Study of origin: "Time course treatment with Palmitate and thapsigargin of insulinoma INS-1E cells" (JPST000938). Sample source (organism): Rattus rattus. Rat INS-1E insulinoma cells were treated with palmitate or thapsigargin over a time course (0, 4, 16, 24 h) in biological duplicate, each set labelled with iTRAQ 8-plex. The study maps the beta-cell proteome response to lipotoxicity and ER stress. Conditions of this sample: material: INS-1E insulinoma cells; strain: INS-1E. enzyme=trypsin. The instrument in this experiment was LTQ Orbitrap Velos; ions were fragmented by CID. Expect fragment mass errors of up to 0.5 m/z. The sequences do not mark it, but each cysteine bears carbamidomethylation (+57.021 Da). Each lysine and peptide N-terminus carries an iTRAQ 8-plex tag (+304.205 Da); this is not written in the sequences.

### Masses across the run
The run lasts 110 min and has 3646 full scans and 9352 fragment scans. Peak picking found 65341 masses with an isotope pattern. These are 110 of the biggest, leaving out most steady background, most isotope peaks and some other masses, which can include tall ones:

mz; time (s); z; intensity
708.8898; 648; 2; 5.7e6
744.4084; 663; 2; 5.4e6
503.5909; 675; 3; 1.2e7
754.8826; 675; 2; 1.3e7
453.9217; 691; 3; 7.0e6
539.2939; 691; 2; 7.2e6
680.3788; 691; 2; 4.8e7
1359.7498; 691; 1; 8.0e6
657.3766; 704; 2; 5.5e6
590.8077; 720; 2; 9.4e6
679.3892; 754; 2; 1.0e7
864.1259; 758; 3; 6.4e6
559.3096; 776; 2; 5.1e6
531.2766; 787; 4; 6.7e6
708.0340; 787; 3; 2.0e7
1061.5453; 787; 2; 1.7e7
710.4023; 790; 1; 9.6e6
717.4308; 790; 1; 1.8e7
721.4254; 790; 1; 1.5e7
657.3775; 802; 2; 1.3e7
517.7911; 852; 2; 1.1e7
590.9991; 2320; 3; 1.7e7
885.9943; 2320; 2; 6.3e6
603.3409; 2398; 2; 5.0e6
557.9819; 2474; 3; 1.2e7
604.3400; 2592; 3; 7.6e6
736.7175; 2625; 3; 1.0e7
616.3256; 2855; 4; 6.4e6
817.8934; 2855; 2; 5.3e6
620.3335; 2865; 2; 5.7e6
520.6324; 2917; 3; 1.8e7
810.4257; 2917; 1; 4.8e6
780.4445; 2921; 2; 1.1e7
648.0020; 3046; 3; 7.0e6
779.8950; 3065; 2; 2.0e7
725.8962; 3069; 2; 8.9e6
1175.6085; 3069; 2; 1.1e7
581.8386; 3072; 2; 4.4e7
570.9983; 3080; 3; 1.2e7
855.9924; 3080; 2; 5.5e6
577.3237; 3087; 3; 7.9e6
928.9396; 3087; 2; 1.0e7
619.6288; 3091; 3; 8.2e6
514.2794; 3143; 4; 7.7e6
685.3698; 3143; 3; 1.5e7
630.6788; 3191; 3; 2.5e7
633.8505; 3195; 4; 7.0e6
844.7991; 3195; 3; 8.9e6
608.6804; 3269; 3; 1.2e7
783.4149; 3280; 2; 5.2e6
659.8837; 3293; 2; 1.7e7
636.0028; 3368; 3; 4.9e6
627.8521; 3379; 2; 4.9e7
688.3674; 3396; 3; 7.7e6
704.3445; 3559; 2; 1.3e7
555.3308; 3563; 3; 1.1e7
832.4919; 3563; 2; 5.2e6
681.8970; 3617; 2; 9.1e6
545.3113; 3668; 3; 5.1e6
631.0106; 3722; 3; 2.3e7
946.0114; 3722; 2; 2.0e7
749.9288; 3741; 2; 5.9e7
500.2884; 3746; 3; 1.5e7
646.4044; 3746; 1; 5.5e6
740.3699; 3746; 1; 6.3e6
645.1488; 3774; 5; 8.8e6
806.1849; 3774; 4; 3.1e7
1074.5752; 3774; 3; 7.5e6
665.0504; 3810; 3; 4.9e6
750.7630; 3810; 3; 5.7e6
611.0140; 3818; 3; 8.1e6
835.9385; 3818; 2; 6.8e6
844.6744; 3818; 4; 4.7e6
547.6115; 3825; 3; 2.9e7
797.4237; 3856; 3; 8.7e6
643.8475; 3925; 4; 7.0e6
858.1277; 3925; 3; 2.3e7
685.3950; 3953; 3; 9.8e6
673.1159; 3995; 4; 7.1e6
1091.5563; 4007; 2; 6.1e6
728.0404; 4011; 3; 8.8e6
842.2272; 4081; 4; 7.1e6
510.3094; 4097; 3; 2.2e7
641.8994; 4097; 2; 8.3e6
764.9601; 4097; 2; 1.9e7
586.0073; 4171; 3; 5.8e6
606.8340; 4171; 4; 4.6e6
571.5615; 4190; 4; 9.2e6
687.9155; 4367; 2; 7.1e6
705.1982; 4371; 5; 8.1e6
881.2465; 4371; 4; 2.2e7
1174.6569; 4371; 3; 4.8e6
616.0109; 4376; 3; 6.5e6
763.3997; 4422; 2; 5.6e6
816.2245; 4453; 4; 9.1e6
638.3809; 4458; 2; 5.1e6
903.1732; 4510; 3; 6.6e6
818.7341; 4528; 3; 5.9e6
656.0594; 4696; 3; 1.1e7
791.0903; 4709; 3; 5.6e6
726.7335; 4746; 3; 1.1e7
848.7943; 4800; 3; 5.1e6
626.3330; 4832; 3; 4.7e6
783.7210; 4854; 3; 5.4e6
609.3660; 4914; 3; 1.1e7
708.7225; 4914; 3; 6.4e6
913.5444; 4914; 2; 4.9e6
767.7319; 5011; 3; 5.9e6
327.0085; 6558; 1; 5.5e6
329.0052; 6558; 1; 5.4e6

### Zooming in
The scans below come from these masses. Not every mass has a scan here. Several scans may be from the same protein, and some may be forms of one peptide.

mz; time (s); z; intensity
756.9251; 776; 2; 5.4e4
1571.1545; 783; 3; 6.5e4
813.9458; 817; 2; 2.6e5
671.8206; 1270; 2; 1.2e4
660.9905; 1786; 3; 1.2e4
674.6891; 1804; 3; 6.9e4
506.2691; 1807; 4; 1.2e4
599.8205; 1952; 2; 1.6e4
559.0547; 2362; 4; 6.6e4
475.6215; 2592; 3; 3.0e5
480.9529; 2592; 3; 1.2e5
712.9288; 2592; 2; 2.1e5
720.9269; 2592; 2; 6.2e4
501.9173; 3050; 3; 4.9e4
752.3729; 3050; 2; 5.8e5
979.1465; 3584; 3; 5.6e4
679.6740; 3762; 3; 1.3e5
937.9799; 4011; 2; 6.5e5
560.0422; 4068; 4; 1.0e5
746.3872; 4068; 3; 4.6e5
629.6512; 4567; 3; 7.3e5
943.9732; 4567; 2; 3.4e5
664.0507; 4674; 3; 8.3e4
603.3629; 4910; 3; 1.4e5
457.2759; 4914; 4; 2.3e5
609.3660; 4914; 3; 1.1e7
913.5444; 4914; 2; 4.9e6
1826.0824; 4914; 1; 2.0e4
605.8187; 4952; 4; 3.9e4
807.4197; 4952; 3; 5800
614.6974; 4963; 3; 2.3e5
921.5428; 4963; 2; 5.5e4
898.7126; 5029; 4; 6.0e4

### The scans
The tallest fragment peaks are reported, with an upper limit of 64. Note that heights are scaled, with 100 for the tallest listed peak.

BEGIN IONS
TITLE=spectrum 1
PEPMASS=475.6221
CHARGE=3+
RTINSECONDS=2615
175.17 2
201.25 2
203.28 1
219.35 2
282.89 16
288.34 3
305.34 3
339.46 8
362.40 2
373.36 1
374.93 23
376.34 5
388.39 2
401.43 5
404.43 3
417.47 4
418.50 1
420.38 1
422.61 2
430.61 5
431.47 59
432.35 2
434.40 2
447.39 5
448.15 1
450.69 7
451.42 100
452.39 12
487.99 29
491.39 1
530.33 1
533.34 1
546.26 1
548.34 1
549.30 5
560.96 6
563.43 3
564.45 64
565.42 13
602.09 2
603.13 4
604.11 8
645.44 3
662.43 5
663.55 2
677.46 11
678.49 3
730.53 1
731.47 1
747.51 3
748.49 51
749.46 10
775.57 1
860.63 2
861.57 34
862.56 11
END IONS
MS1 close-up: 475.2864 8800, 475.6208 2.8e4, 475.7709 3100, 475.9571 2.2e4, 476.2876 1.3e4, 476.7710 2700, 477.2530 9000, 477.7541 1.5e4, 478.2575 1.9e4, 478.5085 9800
Top hit: ADGEAILK
Est. probability: 0.80
Other candidates: EGQELLK (prob. 0.20)
Different peptides fit this precursor.
Protein: Spermine synthase (Sms, Q3MIE9, Rattus norvegicus), if the peptide is right
Peak labels for the leading candidate: y2++ = 282.89 | b5++ or y4++ = 374.93 | b1 = 376.34 | b6++ = 431.47 | y1 = 451.42 | y1 iso1 = 452.39 | b7++ = 487.99 | y2 = 564.45 | y2 iso1 = 565.42 | b4 = 677.46 | b4 iso1 = 678.49 | b5 = 748.49 | b5 iso1 = 749.46 | b6 = 861.57 | b6 iso1 = 862.56

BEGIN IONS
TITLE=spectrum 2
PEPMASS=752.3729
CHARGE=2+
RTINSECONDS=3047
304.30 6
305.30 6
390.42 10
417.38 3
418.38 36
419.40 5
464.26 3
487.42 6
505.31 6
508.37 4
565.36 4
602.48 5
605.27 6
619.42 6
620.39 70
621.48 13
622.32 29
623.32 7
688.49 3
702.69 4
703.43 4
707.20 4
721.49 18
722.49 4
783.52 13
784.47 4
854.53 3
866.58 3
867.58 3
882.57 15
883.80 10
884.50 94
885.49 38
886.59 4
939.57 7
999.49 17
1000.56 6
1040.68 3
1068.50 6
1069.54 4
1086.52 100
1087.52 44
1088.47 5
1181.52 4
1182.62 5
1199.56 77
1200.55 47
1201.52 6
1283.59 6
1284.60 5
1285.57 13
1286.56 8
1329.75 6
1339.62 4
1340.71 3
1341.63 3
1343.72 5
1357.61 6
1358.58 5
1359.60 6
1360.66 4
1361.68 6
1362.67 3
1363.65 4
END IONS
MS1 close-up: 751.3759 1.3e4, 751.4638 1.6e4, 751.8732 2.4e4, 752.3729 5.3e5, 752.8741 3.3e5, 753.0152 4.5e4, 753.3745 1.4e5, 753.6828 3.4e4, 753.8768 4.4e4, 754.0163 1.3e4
Top hit: ISDYVGTCER
Est. probability: 0.99
Other candidates: none close
Protein: Acyl-coenzyme A thioesterase MBLAC2 (Mblac2, D4A249, Rattus norvegicus)
Peak labels: y2 = 304.30 | a1 = 390.42 | b1 = 418.38 | b1 iso1 = 419.40 | y3 = 464.26 | b2-H2O = 487.42 | b2 = 505.31 | y4 = 565.36 | b3-H2O = 602.48 | y5-NH3 = 605.27 | b3 = 620.39 | b3 iso1 = 621.48 | y5 = 622.32 | y5 iso1 = 623.32 | y6-H2O = 703.43 | y6 = 721.49 | y6 iso1 = 722.49 | b4 = 783.52 | b4 iso1 = 784.47 | a5 = 854.53 | b5 = 882.57 | y7 = 884.50 | y7 iso1 = 885.49 | b6 = 939.57 | y8 = 999.49 | y8 iso1 = 1000.56 | b7 = 1040.68 | y9-H2O = 1068.50 | y9 = 1086.52 | y9 iso1 = 1087.52 | b8-H2O = 1182.62 | b9 = 1329.75

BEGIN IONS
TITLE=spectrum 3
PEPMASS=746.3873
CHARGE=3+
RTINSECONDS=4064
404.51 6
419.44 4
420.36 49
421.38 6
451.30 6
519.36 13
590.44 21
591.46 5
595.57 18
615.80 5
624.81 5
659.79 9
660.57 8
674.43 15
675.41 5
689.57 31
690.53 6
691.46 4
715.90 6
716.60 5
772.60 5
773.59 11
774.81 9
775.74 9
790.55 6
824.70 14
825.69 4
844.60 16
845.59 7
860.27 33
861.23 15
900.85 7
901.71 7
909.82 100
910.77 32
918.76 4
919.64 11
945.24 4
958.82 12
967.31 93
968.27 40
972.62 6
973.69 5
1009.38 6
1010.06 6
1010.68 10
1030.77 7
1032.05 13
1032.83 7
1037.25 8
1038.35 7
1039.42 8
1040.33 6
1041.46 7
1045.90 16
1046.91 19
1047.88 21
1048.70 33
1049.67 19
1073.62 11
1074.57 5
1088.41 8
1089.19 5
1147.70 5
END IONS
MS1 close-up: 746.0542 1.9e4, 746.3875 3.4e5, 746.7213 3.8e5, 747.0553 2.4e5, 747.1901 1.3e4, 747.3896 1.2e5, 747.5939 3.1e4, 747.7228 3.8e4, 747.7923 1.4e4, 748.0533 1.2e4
Top hit: DVAVTEEVTQAVCEARR
Est. probability: 0.99
Other candidates: none close
Protein: Filamin binding LIM protein 1 (Fblim1, A0ABK0LP70, Rattus norvegicus)
Peak labels: b1 = 420.36 | b1 iso1 = 421.38 | b2 = 519.36 | b3 = 590.44 | b3 iso1 = 591.46 | y10++ = 595.57 | y11++ = 659.79 | y5-NH3 = 674.43 | y5-NH3 iso1 = 675.41 | b4 = 689.57 | b4 iso1 = 690.53 | y14++ = 824.70 | y7-NH3 = 844.60 | y7-NH3 iso1 = 845.59 | y15++ = 860.27 | y16++ = 909.82 | b6 = 919.64 | y8-NH3 = 972.62 | b16++ = 1032.05 | b7 = 1048.70 | b7 iso1 = 1049.67 | y9-NH3 = 1073.62 | y9-NH3 iso1 = 1074.57 | b8 = 1147.70

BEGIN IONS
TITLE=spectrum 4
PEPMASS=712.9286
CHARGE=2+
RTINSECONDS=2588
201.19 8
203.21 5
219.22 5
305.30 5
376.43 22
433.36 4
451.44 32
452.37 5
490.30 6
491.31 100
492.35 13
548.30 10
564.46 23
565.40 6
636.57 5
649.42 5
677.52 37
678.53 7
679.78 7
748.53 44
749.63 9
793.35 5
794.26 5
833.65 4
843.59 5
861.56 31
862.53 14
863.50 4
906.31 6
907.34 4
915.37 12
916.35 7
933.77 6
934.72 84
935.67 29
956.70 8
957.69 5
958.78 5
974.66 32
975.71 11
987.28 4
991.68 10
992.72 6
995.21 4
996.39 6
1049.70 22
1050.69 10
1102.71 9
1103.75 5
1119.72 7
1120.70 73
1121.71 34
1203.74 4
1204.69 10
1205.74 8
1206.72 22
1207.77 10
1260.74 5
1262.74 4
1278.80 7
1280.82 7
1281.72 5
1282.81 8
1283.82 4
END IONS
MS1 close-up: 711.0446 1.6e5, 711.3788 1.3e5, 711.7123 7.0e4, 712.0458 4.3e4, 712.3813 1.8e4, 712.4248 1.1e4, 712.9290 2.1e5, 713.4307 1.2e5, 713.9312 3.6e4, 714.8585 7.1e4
Top hit: ADGEAILK
Est. probability: 0.99
Other candidates: none close
Protein: Spermine synthase (Sms, Q3MIE9, Rattus norvegicus)
Peak labels: b1 = 376.43 | y1-H2O = 433.36 | y1 = 451.44 | y1 iso1 = 452.37 | b2 = 491.31 | b2 iso1 = 492.35 | b3 = 548.30 | y2 = 564.46 | y2 iso1 = 565.40 | a4 = 649.42 | y3 or b4 = 677.52 | y4 = 748.53 | y4 iso1 = 749.63 | a6 = 833.65 | b6-H2O = 843.59 | b6 = 861.56 | b6 iso1 = 862.53 | y6 = 934.72 | y6 iso1 = 935.67 | b7-H2O = 956.70 | b7-H2O iso1 = 957.69 | b7 = 974.66 | b7 iso1 = 975.71 | y7 = 1049.70 | y7 iso1 = 1050.69

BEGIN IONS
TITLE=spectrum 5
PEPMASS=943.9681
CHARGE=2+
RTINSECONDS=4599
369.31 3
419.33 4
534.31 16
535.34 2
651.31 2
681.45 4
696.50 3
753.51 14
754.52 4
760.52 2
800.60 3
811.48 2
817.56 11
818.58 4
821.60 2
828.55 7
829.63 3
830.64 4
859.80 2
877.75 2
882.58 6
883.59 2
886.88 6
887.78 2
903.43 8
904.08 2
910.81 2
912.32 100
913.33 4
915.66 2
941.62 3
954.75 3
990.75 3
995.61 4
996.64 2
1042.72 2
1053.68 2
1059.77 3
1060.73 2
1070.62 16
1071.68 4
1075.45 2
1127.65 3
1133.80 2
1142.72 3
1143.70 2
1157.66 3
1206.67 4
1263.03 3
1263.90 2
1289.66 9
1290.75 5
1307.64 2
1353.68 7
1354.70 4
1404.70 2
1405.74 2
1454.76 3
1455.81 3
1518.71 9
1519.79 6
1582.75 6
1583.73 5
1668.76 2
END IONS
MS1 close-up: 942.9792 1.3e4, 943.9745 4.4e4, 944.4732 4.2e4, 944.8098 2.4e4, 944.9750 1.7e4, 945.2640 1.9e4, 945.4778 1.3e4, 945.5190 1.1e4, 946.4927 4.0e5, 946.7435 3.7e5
Top hit: NDFFLEGPFM[+15.9949]PPR
Est. probability: 0.99
Other candidates: none close
Protein: Eukaryotic translation initiation factor 4 gamma 2 (Eif4g2, A0ABZ3NNC4, Rattus norvegicus)
Peak labels: y3 = 369.31 | b1 = 419.33 | b2 = 534.31 | b2 iso1 = 535.34 | b3 = 681.45 | y6 = 760.52 | b4-NH3 = 811.48 | y7 = 817.56 | y7 iso1 = 818.58 | b4 = 828.55 | b4 iso1 = 829.63 | b5 = 941.62 | b6-NH3 = 1053.68 | b6 = 1070.62 | b6 iso1 = 1071.68 | b7 = 1127.65 | b10 = 1518.71 | b10 iso1 = 1519.79

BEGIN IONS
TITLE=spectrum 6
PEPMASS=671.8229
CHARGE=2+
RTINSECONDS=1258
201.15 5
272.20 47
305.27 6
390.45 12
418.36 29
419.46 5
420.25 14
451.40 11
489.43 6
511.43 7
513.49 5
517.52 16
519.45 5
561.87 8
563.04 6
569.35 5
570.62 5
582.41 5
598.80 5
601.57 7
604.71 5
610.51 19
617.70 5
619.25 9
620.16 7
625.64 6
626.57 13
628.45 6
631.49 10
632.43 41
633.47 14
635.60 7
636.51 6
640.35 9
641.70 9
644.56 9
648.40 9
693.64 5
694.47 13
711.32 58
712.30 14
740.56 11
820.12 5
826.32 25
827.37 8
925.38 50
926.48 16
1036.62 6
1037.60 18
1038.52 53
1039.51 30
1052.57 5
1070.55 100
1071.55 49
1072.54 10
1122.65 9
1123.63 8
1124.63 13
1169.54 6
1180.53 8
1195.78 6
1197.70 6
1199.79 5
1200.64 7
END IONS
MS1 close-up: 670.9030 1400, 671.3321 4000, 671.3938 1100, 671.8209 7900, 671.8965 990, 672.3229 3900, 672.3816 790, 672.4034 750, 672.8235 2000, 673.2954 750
Top hit: LVDCCSER
Est. probability: 0.95
Other candidates: none close
Protein: MAP kinase-activating death domain protein (Madd, O08873, Rattus norvegicus)
Peak labels: a1 = 390.45 | b1 = 418.36 | b1 iso1 = 419.46 | a2 = 489.43 | b2 = 517.52 | b3 = 632.43 | b3 iso1 = 633.47 | y5 = 711.32 | y5 iso1 = 712.30 | y6 = 826.32 | y6 iso1 = 827.37 | y7 = 925.38 | y7 iso1 = 926.48

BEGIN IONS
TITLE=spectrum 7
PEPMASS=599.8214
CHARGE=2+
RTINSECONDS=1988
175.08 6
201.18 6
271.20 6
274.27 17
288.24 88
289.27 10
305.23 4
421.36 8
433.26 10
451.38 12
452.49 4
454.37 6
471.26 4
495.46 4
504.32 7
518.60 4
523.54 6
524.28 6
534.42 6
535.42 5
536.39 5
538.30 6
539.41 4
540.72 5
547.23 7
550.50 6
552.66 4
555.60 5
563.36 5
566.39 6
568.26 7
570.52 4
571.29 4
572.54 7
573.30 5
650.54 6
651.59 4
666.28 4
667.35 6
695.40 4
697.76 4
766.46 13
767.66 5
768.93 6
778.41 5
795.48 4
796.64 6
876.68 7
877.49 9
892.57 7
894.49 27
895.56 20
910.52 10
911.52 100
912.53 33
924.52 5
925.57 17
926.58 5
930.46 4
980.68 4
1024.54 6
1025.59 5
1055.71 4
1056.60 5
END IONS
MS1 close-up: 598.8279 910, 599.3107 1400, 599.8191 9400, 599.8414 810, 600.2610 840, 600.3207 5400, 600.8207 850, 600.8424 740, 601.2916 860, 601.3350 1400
Top hit: QAYEDLR
Est. probability: 0.50
Other candidates: QAYEDIR (prob. 0.50)
Mass alone cannot separate the I and L versions.
Protein: Coronin-6 (Coro6, Q920J3, Rattus norvegicus)
Peak labels for the leading candidate: y1 = 175.08 | y2-NH3 = 271.20 | y2 = 288.24 | b1 = 433.26 | b2 = 504.32 | b3 = 667.35 | y5 = 695.40 | y6 = 766.46 | b4-H2O = 778.41 | b5-NH3 = 894.49 | b5-NH3 iso1 = 895.56 | b5 = 911.52 | b5 iso1 = 912.53 | b6 = 1024.54 | b6 iso1 = 1025.59

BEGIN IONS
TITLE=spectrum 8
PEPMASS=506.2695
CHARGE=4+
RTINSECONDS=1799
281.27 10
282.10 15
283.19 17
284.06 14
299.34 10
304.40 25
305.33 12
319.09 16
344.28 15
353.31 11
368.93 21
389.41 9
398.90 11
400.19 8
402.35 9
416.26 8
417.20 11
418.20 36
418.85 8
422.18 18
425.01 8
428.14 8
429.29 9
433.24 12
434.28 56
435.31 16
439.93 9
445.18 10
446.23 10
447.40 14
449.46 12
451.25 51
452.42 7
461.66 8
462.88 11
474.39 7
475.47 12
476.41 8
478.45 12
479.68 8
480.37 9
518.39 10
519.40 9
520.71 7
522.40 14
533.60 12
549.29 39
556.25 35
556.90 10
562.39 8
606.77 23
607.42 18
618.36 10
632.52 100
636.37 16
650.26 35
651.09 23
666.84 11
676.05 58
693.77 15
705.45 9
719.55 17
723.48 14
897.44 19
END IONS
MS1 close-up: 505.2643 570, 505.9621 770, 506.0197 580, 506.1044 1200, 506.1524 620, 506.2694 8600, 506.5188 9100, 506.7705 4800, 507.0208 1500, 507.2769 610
Top hit: EDSSSTEFVEKR
Est. probability: 0.99
Other candidates: none close
Protein: Sorting nexin-2 (Snx2, F7ENB2, Rattus norvegicus)
Peak labels: y2++ = 304.40 | y3++ = 368.93 | y4++ = 418.20 | b1 = 434.28 | b1 iso1 = 435.31 | b7++ = 520.71 | b2 = 549.29 | y6++ = 556.25 | y7++ = 606.77 | y2 = 607.42 | b3-H2O = 618.36 | b3 = 636.37 | y8++ = 650.26

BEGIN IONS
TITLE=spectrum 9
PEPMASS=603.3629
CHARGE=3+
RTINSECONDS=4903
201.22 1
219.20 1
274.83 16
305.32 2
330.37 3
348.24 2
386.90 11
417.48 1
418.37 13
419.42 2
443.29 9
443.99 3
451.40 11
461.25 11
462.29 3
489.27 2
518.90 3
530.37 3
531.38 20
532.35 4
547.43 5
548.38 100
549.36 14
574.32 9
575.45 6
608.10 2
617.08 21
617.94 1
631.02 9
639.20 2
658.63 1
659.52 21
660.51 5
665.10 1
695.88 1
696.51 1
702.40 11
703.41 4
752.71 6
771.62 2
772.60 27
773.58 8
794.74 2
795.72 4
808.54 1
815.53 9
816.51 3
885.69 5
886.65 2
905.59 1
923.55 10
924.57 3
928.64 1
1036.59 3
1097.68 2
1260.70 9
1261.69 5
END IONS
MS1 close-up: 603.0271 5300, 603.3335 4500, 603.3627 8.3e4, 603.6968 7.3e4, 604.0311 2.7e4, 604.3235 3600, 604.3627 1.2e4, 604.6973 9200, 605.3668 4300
Top hit: IIQLLDD[-18.0106]YPK
Est. probability: 0.65
Other candidates: IIQLLD[-18.0106]DYPK (prob. 0.25)
Localization is not certain.
Protein: Large ribosomal subunit protein uL10 (Rplp0, P19945, Rattus norvegicus)
Peak labels for the leading candidate: y2++ = 274.83 | b3++ = 330.37 | b4++ = 386.90 | b1 = 418.37 | b1 iso1 = 419.42 | b5++ = 443.29 | y1 = 451.40 | y6++ = 518.90 | y2-H2O = 530.37 | b2 or y2-NH3 = 531.38 | y2 = 548.38 | b3 = 659.52 | b3 iso1 = 660.51 | b4 = 772.60 | b4 iso1 = 773.58 | y4 = 808.54 | b5 = 885.69 | b5 iso1 = 886.65 | y5 = 923.55 | y5 iso1 = 924.57 | y6 = 1036.59 | b7 = 1097.68 | b8 or y8-NH3 = 1260.70

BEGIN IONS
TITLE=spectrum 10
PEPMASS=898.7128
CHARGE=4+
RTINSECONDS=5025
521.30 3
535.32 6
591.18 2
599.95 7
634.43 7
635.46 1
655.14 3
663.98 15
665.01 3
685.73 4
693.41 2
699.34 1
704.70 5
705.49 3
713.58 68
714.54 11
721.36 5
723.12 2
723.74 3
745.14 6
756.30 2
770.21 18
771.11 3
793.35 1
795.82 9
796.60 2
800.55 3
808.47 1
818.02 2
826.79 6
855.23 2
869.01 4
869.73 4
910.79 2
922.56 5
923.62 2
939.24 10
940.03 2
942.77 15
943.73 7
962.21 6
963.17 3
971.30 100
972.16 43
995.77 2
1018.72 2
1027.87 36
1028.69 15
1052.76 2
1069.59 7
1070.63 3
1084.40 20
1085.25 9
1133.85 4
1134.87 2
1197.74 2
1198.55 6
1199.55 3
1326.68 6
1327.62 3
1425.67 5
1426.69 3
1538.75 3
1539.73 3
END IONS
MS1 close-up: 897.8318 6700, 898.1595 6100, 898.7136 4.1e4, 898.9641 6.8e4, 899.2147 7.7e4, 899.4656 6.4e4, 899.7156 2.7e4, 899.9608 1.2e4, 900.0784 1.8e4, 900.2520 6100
Top hit: SELSSNFEQVILGM[+15.9949]M[+15.9949]TPTVLYDVQELRR
Est. probability: 0.99
Other candidates: none close
Protein: Annexin A4 (Anxa4, P55260, Rattus norvegicus)
Peak labels: b2 = 521.30 | b3 = 634.43 | b3 iso1 = 635.46 | b9++ = 663.98 | b10++ = 713.58 | b4 = 721.36 | y12++ = 745.14 | b11++ = 770.21 | y13++ = 795.82 | y6 = 800.55 | b5 = 808.47 | y14++ = 869.01 | b6 = 922.56 | b6 iso1 = 923.62 | y15++ = 942.77 | y16++ = 971.30 | y17++ = 1027.87 | b7 = 1069.59 | b7 iso1 = 1070.63 | y18++ = 1084.40 | y19++ = 1133.85 | y20++ = 1197.74 | b8 = 1198.55 | b8 iso1 = 1199.55 | b9 = 1326.68 | b9 iso1 = 1327.62 | b10 = 1425.67 | b10 iso1 = 1426.69 | b11 = 1538.75 | b11 iso1 = 1539.73

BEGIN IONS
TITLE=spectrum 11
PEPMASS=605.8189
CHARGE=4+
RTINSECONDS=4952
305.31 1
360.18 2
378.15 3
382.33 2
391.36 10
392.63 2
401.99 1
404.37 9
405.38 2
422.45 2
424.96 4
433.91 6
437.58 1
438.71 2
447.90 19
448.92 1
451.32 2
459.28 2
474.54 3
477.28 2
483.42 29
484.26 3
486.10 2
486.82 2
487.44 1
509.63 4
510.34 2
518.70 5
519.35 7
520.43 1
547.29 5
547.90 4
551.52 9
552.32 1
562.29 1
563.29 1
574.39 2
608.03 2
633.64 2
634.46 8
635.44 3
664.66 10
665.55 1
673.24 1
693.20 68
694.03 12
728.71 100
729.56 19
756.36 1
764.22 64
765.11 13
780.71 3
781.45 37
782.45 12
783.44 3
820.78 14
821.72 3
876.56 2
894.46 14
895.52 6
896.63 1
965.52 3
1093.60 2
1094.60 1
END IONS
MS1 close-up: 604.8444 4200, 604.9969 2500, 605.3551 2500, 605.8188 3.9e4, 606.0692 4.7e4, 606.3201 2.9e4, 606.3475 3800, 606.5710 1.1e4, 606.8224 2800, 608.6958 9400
Top hit: VDDM[+15.9949]LAAGLLEELRDFHR
Est. probability: 0.99
Other candidates: none close
Protein: tRNA dimethylallyltransferase (Trit1, D4A175, Rattus norvegicus)
Peak labels: b4++ = 391.36 | b1 = 404.37 | b1 iso1 = 405.38 | b5++ = 447.90 | y3 = 459.28 | b6++ = 483.42 | b2 = 519.35 | b2 iso1 = 520.43 | y8++ = 551.52 | y9++ = 608.03 | b3 = 634.46 | b3 iso1 = 635.44 | y10++ = 664.66 | y11++ = 693.20 | y12++ = 728.71 | y13++ = 764.22 | b4 = 781.45 | b4 iso1 = 782.45 | y14++ = 820.78 | b5-H2O = 876.56 | b5 = 894.46 | b5 iso1 = 895.52 | b6 = 965.52 | b8 = 1093.60 | b8 iso1 = 1094.60

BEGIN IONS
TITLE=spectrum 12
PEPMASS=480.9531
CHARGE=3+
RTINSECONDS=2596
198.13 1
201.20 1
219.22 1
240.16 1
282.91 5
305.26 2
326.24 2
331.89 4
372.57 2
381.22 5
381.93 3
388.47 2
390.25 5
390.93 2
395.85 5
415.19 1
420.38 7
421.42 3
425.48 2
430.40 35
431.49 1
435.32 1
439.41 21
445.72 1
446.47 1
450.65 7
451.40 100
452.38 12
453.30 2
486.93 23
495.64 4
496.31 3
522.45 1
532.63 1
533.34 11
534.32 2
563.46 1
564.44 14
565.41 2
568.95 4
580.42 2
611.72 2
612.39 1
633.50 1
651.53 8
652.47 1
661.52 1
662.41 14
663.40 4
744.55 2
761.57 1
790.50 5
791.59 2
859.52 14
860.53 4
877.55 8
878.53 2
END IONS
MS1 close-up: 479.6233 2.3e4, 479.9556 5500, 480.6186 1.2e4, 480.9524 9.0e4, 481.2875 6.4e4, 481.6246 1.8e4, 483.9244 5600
Top hit: DIEQSIK
Est. probability: 0.99
Other candidates: none close
Protein: Annexin A4 (Anxa4, P55260, Rattus norvegicus)
Peak labels: y2++ = 282.91 | y4++ = 390.25 | b4++ = 395.85 | b1 = 420.38 | b5-H2O++ = 430.40 | b5++ = 439.41 | y1 = 451.40 | y1 iso1 = 452.38 | b6-H2O++ = 486.93 | b2 = 533.34 | b2 iso1 = 534.32 | y2 = 564.44 | y2 iso1 = 565.41 | y3 = 651.53 | y3 iso1 = 652.47 | b3 = 662.41 | b3 iso1 = 663.40 | b4 = 790.50 | b4 iso1 = 791.59 | b5-H2O = 859.52 | b5 = 877.55 | b5 iso1 = 878.53

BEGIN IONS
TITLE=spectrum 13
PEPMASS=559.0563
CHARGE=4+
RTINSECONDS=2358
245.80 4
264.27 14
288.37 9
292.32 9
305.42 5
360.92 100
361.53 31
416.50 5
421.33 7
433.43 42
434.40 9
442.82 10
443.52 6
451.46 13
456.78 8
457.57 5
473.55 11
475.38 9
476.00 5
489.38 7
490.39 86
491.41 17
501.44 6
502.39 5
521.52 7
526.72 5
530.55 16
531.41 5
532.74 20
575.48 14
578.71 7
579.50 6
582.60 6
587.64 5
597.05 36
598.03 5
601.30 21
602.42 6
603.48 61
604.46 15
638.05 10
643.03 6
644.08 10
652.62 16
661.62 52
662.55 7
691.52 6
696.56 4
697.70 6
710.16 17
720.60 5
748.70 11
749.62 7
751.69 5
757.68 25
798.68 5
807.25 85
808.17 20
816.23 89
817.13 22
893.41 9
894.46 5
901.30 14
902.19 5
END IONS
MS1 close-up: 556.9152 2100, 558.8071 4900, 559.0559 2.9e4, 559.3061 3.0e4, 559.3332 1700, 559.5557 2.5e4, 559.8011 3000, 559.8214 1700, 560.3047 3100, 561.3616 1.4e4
Top hit: QGIET[-18.0106]PEDQNDLRK
Est. probability: 0.55
Other candidates: QGIE[-18.0106]TPEDQNDLRK (prob. 0.25); another sequence or form (prob. 0.20)
Localization is not certain.
Protein: Splicing factor 1 (Sf1, A0A8I6G7I2, Rattus norvegicus)
Peak labels for the leading candidate: y3++ = 360.92 | b1 or y1-H2O = 433.43 | y1 = 451.46 | y5++ = 475.38 | b2 = 490.39 | b2 iso1 = 491.41 | b7++ = 521.52 | a3 = 575.48 | y7++ = 597.05 | y13+++ = 601.30 | b3 = 603.48 | b3 iso1 = 604.46 | b9++ = 643.03 | y8-H2O++ = 652.62 | y8++ = 661.62 | y9++ = 710.16 | y3 = 720.60 | b11-H2O++ = 748.70 | y10++ = 751.69 | b11++ = 757.68 | y11++ = 816.23 | y13++ = 901.30

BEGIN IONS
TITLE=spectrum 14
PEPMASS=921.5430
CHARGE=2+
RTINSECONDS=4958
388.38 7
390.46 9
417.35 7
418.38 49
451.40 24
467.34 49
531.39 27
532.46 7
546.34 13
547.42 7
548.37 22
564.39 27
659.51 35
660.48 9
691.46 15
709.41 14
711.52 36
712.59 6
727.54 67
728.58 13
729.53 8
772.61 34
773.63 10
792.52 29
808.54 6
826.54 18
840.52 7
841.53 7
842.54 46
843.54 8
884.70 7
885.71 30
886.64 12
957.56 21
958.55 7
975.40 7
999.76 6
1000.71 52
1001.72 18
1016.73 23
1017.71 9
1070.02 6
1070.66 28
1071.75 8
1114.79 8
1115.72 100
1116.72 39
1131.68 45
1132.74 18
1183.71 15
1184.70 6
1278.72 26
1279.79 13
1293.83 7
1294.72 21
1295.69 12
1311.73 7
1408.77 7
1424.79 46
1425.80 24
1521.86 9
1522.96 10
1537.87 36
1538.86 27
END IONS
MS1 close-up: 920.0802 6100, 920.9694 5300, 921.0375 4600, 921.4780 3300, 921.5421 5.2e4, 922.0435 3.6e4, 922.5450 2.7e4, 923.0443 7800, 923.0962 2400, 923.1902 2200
Top hit: IIQLLDDYP[+15.9949]K
Est. probability: 0.90
Other candidates: none close
Protein: Large ribosomal subunit protein uL10 (Rplp0, P19945, Rattus norvegicus)
Peak labels: a1 = 390.46 | b1 = 418.38 | y1 = 451.40 | b2 = 531.39 | b2 iso1 = 532.46 | y2-H2O = 546.34 | y2 = 564.39 | b3 = 659.51 | b3 iso1 = 660.48 | y3-H2O = 709.41 | y3 = 727.54 | y3 iso1 = 728.58 | b4 = 772.61 | b4 iso1 = 773.63 | y4 = 842.54 | y4 iso1 = 843.54 | b5 = 885.71 | b5 iso1 = 886.64 | y5 = 957.56 | y5 iso1 = 958.55 | b6 = 1000.71 | b6 iso1 = 1001.72 | y6 = 1070.66 | y6 iso1 = 1071.75 | b7 = 1115.72 | b7 iso1 = 1116.72 | y7 = 1183.71 | y7 iso1 = 1184.70 | b8 = 1278.72 | b8 iso1 = 1279.79 | y8-H2O = 1293.83 | y8-NH3 = 1294.72 | y8-NH3 iso1 = 1295.69 | y8 = 1311.73 | y9 = 1424.79 | y9 iso1 = 1425.80

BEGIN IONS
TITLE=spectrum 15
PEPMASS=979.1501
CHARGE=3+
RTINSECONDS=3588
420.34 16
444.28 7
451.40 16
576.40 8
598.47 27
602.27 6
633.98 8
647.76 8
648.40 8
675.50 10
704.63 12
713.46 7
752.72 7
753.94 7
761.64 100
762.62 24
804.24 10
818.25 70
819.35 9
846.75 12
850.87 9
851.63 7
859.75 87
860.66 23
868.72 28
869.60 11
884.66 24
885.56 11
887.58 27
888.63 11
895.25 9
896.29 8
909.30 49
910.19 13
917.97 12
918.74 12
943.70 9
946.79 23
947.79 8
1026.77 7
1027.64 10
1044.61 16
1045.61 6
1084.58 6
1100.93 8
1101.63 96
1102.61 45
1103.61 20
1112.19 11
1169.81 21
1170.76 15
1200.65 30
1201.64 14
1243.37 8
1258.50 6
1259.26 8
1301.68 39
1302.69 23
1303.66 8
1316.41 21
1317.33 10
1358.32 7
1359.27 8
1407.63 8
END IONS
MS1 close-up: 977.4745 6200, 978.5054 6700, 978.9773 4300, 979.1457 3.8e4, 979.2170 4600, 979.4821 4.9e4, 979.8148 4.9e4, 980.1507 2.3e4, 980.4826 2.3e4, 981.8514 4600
Top hit: DRVPDSCCINITVGCGNDFK
Est. probability: 0.99
Other candidates: none close
Protein: CD63 antigen (Cd63, P28648, Rattus norvegicus)
Peak labels: b1 = 420.34 | b5++ = 444.28 | y1 = 451.40 | b2 = 576.40 | y2 = 598.47 | b3 = 675.50 | b9++ = 704.63 | y3 = 713.46 | b10++ = 761.64 | b11++ = 818.25 | b12-H2O++ = 859.75 | b12++ = 868.72 | y5 = 884.66 | y5 iso1 = 885.56 | b5 = 887.58 | b5 iso1 = 888.63 | b13-H2O++ = 909.30 | b13++ = 917.97 | b14++ = 946.79 | b15++ = 1026.77 | y6 = 1044.61 | y6 iso1 = 1045.61 | y7-NH3 = 1084.58 | y7 = 1101.63 | y7 iso1 = 1102.61 | b17++ = 1112.19 | b18++ = 1169.81 | y8 = 1200.65 | y8 iso1 = 1201.64 | b19++ = 1243.37 | y19++ = 1258.50 | y9 = 1301.68 | y9 iso1 = 1302.69 | b9 = 1407.63

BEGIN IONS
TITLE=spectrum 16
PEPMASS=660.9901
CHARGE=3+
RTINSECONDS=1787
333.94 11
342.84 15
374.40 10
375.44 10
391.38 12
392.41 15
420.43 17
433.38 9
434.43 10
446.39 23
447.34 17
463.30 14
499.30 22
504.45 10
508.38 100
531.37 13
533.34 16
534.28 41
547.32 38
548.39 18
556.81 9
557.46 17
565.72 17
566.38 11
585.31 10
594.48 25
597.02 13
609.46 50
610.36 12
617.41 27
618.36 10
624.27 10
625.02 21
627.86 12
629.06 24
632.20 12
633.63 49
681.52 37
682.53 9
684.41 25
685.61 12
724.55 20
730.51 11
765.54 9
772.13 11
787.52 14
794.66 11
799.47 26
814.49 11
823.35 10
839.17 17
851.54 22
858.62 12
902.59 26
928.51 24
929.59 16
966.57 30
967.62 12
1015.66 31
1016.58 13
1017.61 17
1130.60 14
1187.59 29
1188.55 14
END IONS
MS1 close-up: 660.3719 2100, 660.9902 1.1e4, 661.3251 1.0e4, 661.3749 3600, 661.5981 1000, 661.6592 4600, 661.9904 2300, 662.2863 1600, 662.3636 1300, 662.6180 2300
Top hit: SAAM[+15.9949]LGN[+0.9840]SEDHTALSR
Est. probability: 0.99
Other candidates: none close
Protein: Sorting nexin-2 (Snx2, F7ENB2, Rattus norvegicus)
Peak labels: y6++ = 342.84 | y4 = 446.39 | b2 = 463.30 | y9++ = 508.38 | b3 = 534.28 | y5 = 547.32 | y5 iso1 = 548.39 | y10++ = 565.72 | y11++ = 594.48 | b4 = 681.52 | b4 iso1 = 682.53 | y6 = 684.41 | y13++ = 724.55 | y7 = 799.47 | b6 = 851.54 | y8 = 928.51 | y8 iso1 = 929.59 | b7 = 966.57 | b7 iso1 = 967.62 | y9 = 1015.66 | y9 iso1 = 1016.58 | y10 = 1130.60 | y11 = 1187.59 | y11 iso1 = 1188.55

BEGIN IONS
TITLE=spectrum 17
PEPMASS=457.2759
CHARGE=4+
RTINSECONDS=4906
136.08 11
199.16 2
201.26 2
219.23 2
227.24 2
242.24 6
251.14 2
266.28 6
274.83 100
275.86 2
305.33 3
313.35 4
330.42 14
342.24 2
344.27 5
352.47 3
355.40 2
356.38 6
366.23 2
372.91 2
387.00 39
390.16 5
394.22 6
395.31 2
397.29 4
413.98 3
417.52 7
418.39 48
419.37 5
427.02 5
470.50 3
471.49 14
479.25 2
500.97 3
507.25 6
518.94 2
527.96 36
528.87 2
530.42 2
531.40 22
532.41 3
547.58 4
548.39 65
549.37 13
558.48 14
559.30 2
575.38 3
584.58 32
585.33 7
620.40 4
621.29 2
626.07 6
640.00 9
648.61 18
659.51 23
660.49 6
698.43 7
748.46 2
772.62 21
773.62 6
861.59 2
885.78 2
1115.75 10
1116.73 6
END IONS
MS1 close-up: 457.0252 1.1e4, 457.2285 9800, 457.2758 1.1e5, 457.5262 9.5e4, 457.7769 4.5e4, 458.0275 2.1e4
Relative to scan 14, the neutral mass is about 16.00 Da lighter. The peaks in common include that scan's b1, b3, b4 and b7. Shifted by that mass: scan 14's y2 to 548.39.
Top hit: IIQLLDDYPK
Est. probability: 0.99
Other candidates: none close
Protein: Large ribosomal subunit protein uL10 (Rplp0, P19945, Rattus norvegicus)
Peak labels: immonium Y = 136.08 | y2++ = 274.83 | b3++ = 330.42 | y3++ = 356.38 | b4++ = 387.00 | y4++ = 413.98 | b1 = 418.39 | b1 iso1 = 419.37 | y5++ = 471.49 | b6++ = 500.97 | y6++ = 527.96 | y2-H2O = 530.42 | b2 or y2-NH3 = 531.40 | y2 = 548.39 | y2 iso1 = 549.37 | b7++ = 558.48 | y7-H2O++ = 575.38 | y7++ = 584.58 | y8++ = 648.61 | b3 = 659.51 | b3 iso1 = 660.49 | b4 = 772.62 | b4 iso1 = 773.62 | b7 = 1115.75 | b7 iso1 = 1116.73

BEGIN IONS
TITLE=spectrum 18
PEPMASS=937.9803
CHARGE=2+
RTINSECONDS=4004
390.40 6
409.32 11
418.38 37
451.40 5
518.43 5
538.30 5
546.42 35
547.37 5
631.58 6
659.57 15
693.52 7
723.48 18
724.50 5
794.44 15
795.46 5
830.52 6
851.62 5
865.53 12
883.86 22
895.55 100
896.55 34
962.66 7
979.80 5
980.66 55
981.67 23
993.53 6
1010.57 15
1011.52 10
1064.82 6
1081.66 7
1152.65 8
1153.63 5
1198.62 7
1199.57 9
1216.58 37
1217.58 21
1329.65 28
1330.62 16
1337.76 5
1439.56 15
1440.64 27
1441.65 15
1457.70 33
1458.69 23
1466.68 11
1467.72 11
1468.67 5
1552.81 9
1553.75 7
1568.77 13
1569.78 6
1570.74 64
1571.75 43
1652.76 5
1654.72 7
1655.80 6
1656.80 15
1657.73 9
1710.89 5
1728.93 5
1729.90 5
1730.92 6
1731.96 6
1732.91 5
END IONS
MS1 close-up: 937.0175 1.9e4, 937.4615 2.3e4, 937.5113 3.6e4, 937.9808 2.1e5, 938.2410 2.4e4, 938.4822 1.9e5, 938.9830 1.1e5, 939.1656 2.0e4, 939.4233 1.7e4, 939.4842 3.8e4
Top hit: no confident match

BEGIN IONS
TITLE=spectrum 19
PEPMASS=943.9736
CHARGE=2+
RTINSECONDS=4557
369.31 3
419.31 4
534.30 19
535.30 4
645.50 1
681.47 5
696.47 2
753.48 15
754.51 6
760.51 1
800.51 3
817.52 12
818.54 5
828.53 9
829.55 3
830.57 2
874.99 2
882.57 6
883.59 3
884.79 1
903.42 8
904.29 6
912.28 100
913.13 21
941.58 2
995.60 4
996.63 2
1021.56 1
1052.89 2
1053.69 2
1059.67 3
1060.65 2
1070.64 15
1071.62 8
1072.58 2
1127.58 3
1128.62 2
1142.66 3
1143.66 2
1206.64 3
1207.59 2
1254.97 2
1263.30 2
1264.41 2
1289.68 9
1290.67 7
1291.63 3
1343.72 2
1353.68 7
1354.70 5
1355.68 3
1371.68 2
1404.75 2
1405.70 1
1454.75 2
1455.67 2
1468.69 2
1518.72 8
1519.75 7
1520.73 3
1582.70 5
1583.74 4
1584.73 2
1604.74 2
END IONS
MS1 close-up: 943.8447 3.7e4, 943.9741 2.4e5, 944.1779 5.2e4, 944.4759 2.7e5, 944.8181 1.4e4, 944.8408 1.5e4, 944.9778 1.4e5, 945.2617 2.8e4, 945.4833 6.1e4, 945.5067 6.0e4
Same precursor as scan 5. The peaks in common include that scan's b3, b4, b5, b6, b7, b10, y3 and y7.
Top hit: NDFFLEGPFM[+15.9949]PPR
Est. probability: 0.99
Other candidates: none close
Protein: Eukaryotic translation initiation factor 4 gamma 2 (Eif4g2, A0ABZ3NNC4, Rattus norvegicus)
Peak labels: y3 = 369.31 | b1 = 419.31 | b2 = 534.30 | b2 iso1 = 535.30 | b3 = 681.47 | y7 = 817.52 | y7 iso1 = 818.54 | b4 = 828.53 | b4 iso1 = 829.55 | b5 = 941.58 | y9 = 1059.67 | y9 iso1 = 1060.65 | b6 = 1070.64 | b6 iso1 = 1071.62 | b7 = 1127.58 | b7 iso1 = 1128.62 | b10 = 1518.72 | b10 iso1 = 1519.75

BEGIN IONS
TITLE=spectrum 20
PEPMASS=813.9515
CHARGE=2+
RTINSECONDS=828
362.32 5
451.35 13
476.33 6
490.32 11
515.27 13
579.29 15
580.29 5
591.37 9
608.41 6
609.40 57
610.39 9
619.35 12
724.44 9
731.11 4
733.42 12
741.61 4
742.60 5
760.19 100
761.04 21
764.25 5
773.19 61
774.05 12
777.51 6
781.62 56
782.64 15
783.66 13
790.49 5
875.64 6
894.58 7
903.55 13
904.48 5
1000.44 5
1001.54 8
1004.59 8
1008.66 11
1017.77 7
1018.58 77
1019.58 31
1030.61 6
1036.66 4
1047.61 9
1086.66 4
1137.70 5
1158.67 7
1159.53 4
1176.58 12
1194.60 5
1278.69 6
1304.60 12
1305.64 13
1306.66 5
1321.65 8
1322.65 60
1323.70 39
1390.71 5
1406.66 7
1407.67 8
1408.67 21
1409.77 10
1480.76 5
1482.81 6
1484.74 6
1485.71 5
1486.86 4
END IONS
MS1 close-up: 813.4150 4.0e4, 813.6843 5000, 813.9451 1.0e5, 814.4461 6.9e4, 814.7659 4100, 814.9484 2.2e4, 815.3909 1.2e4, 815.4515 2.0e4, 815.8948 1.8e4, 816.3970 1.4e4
Top hit: GQENGLDGTK
Est. probability: 0.90
Other candidates: none close
Protein: Ubiquitin associated protein 2-like (Ubap2l, A0A8I5ZUK2, Rattus norvegicus)
Peak labels: b1 = 362.32 | y1 = 451.35 | b2 = 490.32 | a3 or y3-H2O = 591.37 | y3 = 609.40 | y3 iso1 = 610.39 | b3 = 619.35 | y4 = 724.44 | b4 = 733.42 | b5 = 790.49 | y6 = 894.58 | b6 = 903.55 | b6 iso1 = 904.48 | b7-H2O = 1000.44 | b7-NH3 = 1001.54 | y7 = 1008.66 | b7 = 1018.58 | b7 iso1 = 1019.58 | a8 = 1047.61 | y8 = 1137.70 | b9-H2O = 1158.67 | b9 = 1176.58

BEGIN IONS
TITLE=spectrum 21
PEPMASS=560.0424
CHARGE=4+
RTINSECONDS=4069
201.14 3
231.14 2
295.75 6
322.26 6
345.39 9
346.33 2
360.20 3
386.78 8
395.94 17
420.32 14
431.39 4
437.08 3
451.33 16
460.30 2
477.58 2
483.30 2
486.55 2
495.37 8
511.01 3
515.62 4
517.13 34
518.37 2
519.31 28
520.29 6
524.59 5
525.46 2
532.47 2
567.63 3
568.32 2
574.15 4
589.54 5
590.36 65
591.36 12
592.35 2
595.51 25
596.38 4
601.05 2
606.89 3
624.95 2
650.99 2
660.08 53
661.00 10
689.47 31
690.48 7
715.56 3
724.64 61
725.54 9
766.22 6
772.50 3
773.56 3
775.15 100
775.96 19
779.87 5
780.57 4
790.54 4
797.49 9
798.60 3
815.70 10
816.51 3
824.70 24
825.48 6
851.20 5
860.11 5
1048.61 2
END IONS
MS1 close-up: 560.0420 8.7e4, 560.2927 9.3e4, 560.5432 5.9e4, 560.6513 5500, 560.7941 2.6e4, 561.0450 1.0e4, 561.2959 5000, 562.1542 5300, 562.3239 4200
Same neutral mass as scan 3, in a different charge state and at about the same time. The peaks in common include that scan's b2, b3, b4, b7, y10++, y11++, y14++ and y15++.
Top hit: DVAVTEEVTQAVCEARR
Est. probability: 0.99
Other candidates: none close
Protein: Filamin binding LIM protein 1 (Fblim1, A0ABK0LP70, Rattus norvegicus)
Peak labels: b4++ = 345.39 | y6++ or b5++ = 395.94 | b1 = 420.32 | y8++ = 495.37 | y13+++ = 517.13 | b2 = 519.31 | b2 iso1 = 520.29 | b3 = 590.36 | b3 iso1 = 591.36 | y10++ = 595.51 | b9++ = 624.95 | y11++ = 660.08 | b4 = 689.47 | b4 iso1 = 690.48 | b11++ or y12++ = 724.64 | y13++ = 775.15 | y14-H2O++ = 815.70 | y14++ = 824.70 | y15++ = 860.11 | b7 = 1048.61

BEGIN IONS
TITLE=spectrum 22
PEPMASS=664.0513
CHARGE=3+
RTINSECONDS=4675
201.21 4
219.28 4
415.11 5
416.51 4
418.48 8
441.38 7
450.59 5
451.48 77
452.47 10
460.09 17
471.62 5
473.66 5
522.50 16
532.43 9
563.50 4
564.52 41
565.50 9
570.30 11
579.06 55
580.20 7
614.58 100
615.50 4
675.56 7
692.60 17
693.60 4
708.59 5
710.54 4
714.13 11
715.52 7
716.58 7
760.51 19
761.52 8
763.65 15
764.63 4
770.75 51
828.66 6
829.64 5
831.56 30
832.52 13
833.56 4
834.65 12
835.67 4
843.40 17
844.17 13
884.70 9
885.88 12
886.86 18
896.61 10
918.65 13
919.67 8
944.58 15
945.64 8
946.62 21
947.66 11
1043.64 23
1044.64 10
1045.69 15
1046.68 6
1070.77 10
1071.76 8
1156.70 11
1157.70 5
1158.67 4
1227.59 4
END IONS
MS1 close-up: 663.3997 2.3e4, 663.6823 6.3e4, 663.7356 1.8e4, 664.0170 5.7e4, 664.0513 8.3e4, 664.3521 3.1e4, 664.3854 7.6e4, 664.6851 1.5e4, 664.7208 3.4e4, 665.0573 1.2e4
Top hit: ELYADFIAAQIK
Est. probability: 0.99
Other candidates: none close
Protein: Transformation/transcription domain-associated protein (Trrap, A0ABK0M266, Rattus norvegicus)
Peak labels: y1 = 451.48 | y1 iso1 = 452.47 | b6++ = 522.50 | y2 = 564.52 | y2 iso1 = 565.50 | b7++ = 579.06 | b8++ = 614.58 | y3-NH3 = 675.56 | y3 = 692.60 | y3 iso1 = 693.60 | b3 = 710.54 | b10++ = 714.13 | y4 = 763.65 | y4 iso1 = 764.63 | b11++ = 770.75 | y5 = 834.65 | y5 iso1 = 835.67 | b5 = 896.61 | b6 = 1043.64 | b6 iso1 = 1044.64 | b7 = 1156.70 | b7 iso1 = 1157.70

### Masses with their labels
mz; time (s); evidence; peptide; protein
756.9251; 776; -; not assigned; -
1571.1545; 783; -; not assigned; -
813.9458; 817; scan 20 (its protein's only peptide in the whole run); GQENGLDGTK; Ubap2l (rests on one peptide)
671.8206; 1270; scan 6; LVDCCSER; Madd
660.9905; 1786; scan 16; SAAM[+15.9949]LGN[+0.9840]SEDHTALSR; Snx2
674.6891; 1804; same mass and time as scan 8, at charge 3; EDSSSTEFVEKR; Snx2
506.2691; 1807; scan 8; EDSSSTEFVEKR; Snx2
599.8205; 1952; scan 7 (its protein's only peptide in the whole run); QAYEDLR (I or L uncertain); Coro6 (rests on one peptide)
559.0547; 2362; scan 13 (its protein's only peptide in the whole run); QGIET[-18.0106]PEDQNDLRK (site uncertain); Sf1 (rests on one peptide)
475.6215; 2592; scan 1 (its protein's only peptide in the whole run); ADGEAILK (uncertain); Sms, if the peptide is right (rests on one peptide)
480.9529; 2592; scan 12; DIEQSIK; Anxa4
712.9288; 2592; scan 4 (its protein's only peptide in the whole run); ADGEAILK; Sms (rests on one peptide)
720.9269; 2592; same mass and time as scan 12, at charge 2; DIEQSIK; Anxa4
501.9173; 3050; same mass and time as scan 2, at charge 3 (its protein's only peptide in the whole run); ISDYVGTCER; Mblac2 (rests on one peptide)
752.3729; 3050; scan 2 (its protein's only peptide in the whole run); ISDYVGTCER; Mblac2 (rests on one peptide)
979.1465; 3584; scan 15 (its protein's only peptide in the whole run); DRVPDSCCINITVGCGNDFK; Cd63 (rests on one peptide)
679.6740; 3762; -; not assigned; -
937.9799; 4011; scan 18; not assigned; -
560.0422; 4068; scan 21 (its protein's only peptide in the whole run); DVAVTEEVTQAVCEARR; Fblim1 (rests on one peptide)
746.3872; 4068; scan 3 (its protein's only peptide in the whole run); DVAVTEEVTQAVCEARR; Fblim1 (rests on one peptide)
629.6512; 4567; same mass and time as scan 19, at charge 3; NDFFLEGPFM[+15.9949]PPR; Eif4g2
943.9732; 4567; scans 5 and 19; NDFFLEGPFM[+15.9949]PPR; Eif4g2
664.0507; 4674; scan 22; ELYADFIAAQIK; Trrap
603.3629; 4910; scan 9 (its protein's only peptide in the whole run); IIQLLDD[-18.0106]YPK (site uncertain); Rplp0 (rests on one peptide)
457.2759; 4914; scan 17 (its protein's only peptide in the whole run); IIQLLDDYPK; Rplp0 (rests on one peptide)
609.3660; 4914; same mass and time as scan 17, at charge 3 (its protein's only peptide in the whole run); IIQLLDDYPK; Rplp0 (rests on one peptide)
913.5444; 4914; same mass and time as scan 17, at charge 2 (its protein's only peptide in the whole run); IIQLLDDYPK; Rplp0 (rests on one peptide)
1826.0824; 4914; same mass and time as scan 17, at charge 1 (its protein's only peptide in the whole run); IIQLLDDYPK; Rplp0 (rests on one peptide)
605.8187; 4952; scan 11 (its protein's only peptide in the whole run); VDDM[+15.9949]LAAGLLEELRDFHR; Trit1 (rests on one peptide)
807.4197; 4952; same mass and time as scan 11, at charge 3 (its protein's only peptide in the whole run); VDDM[+15.9949]LAAGLLEELRDFHR; Trit1 (rests on one peptide)
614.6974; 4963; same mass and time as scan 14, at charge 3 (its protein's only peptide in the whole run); IIQLLDDYP[+15.9949]K; Rplp0 (rests on one peptide)
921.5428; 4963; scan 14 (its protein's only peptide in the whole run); IIQLLDDYP[+15.9949]K; Rplp0 (rests on one peptide)
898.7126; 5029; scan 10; SELSSNFEQVILGM[+15.9949]M[+15.9949]TPTVLYDVQELRR; Anxa4

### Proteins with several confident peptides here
- Scans 8 and 16: 2 peptides of Sorting nexin-2 (Snx2, F7ENB2, Rattus norvegicus). These scans cover residues 224-235 and 347-362 of its 523 residues.
- Scans 10 and 12: 2 peptides of Annexin A4 (Anxa4, P55260, Rattus norvegicus). These scans cover residues 70-97 and 219-225 of its 319 residues.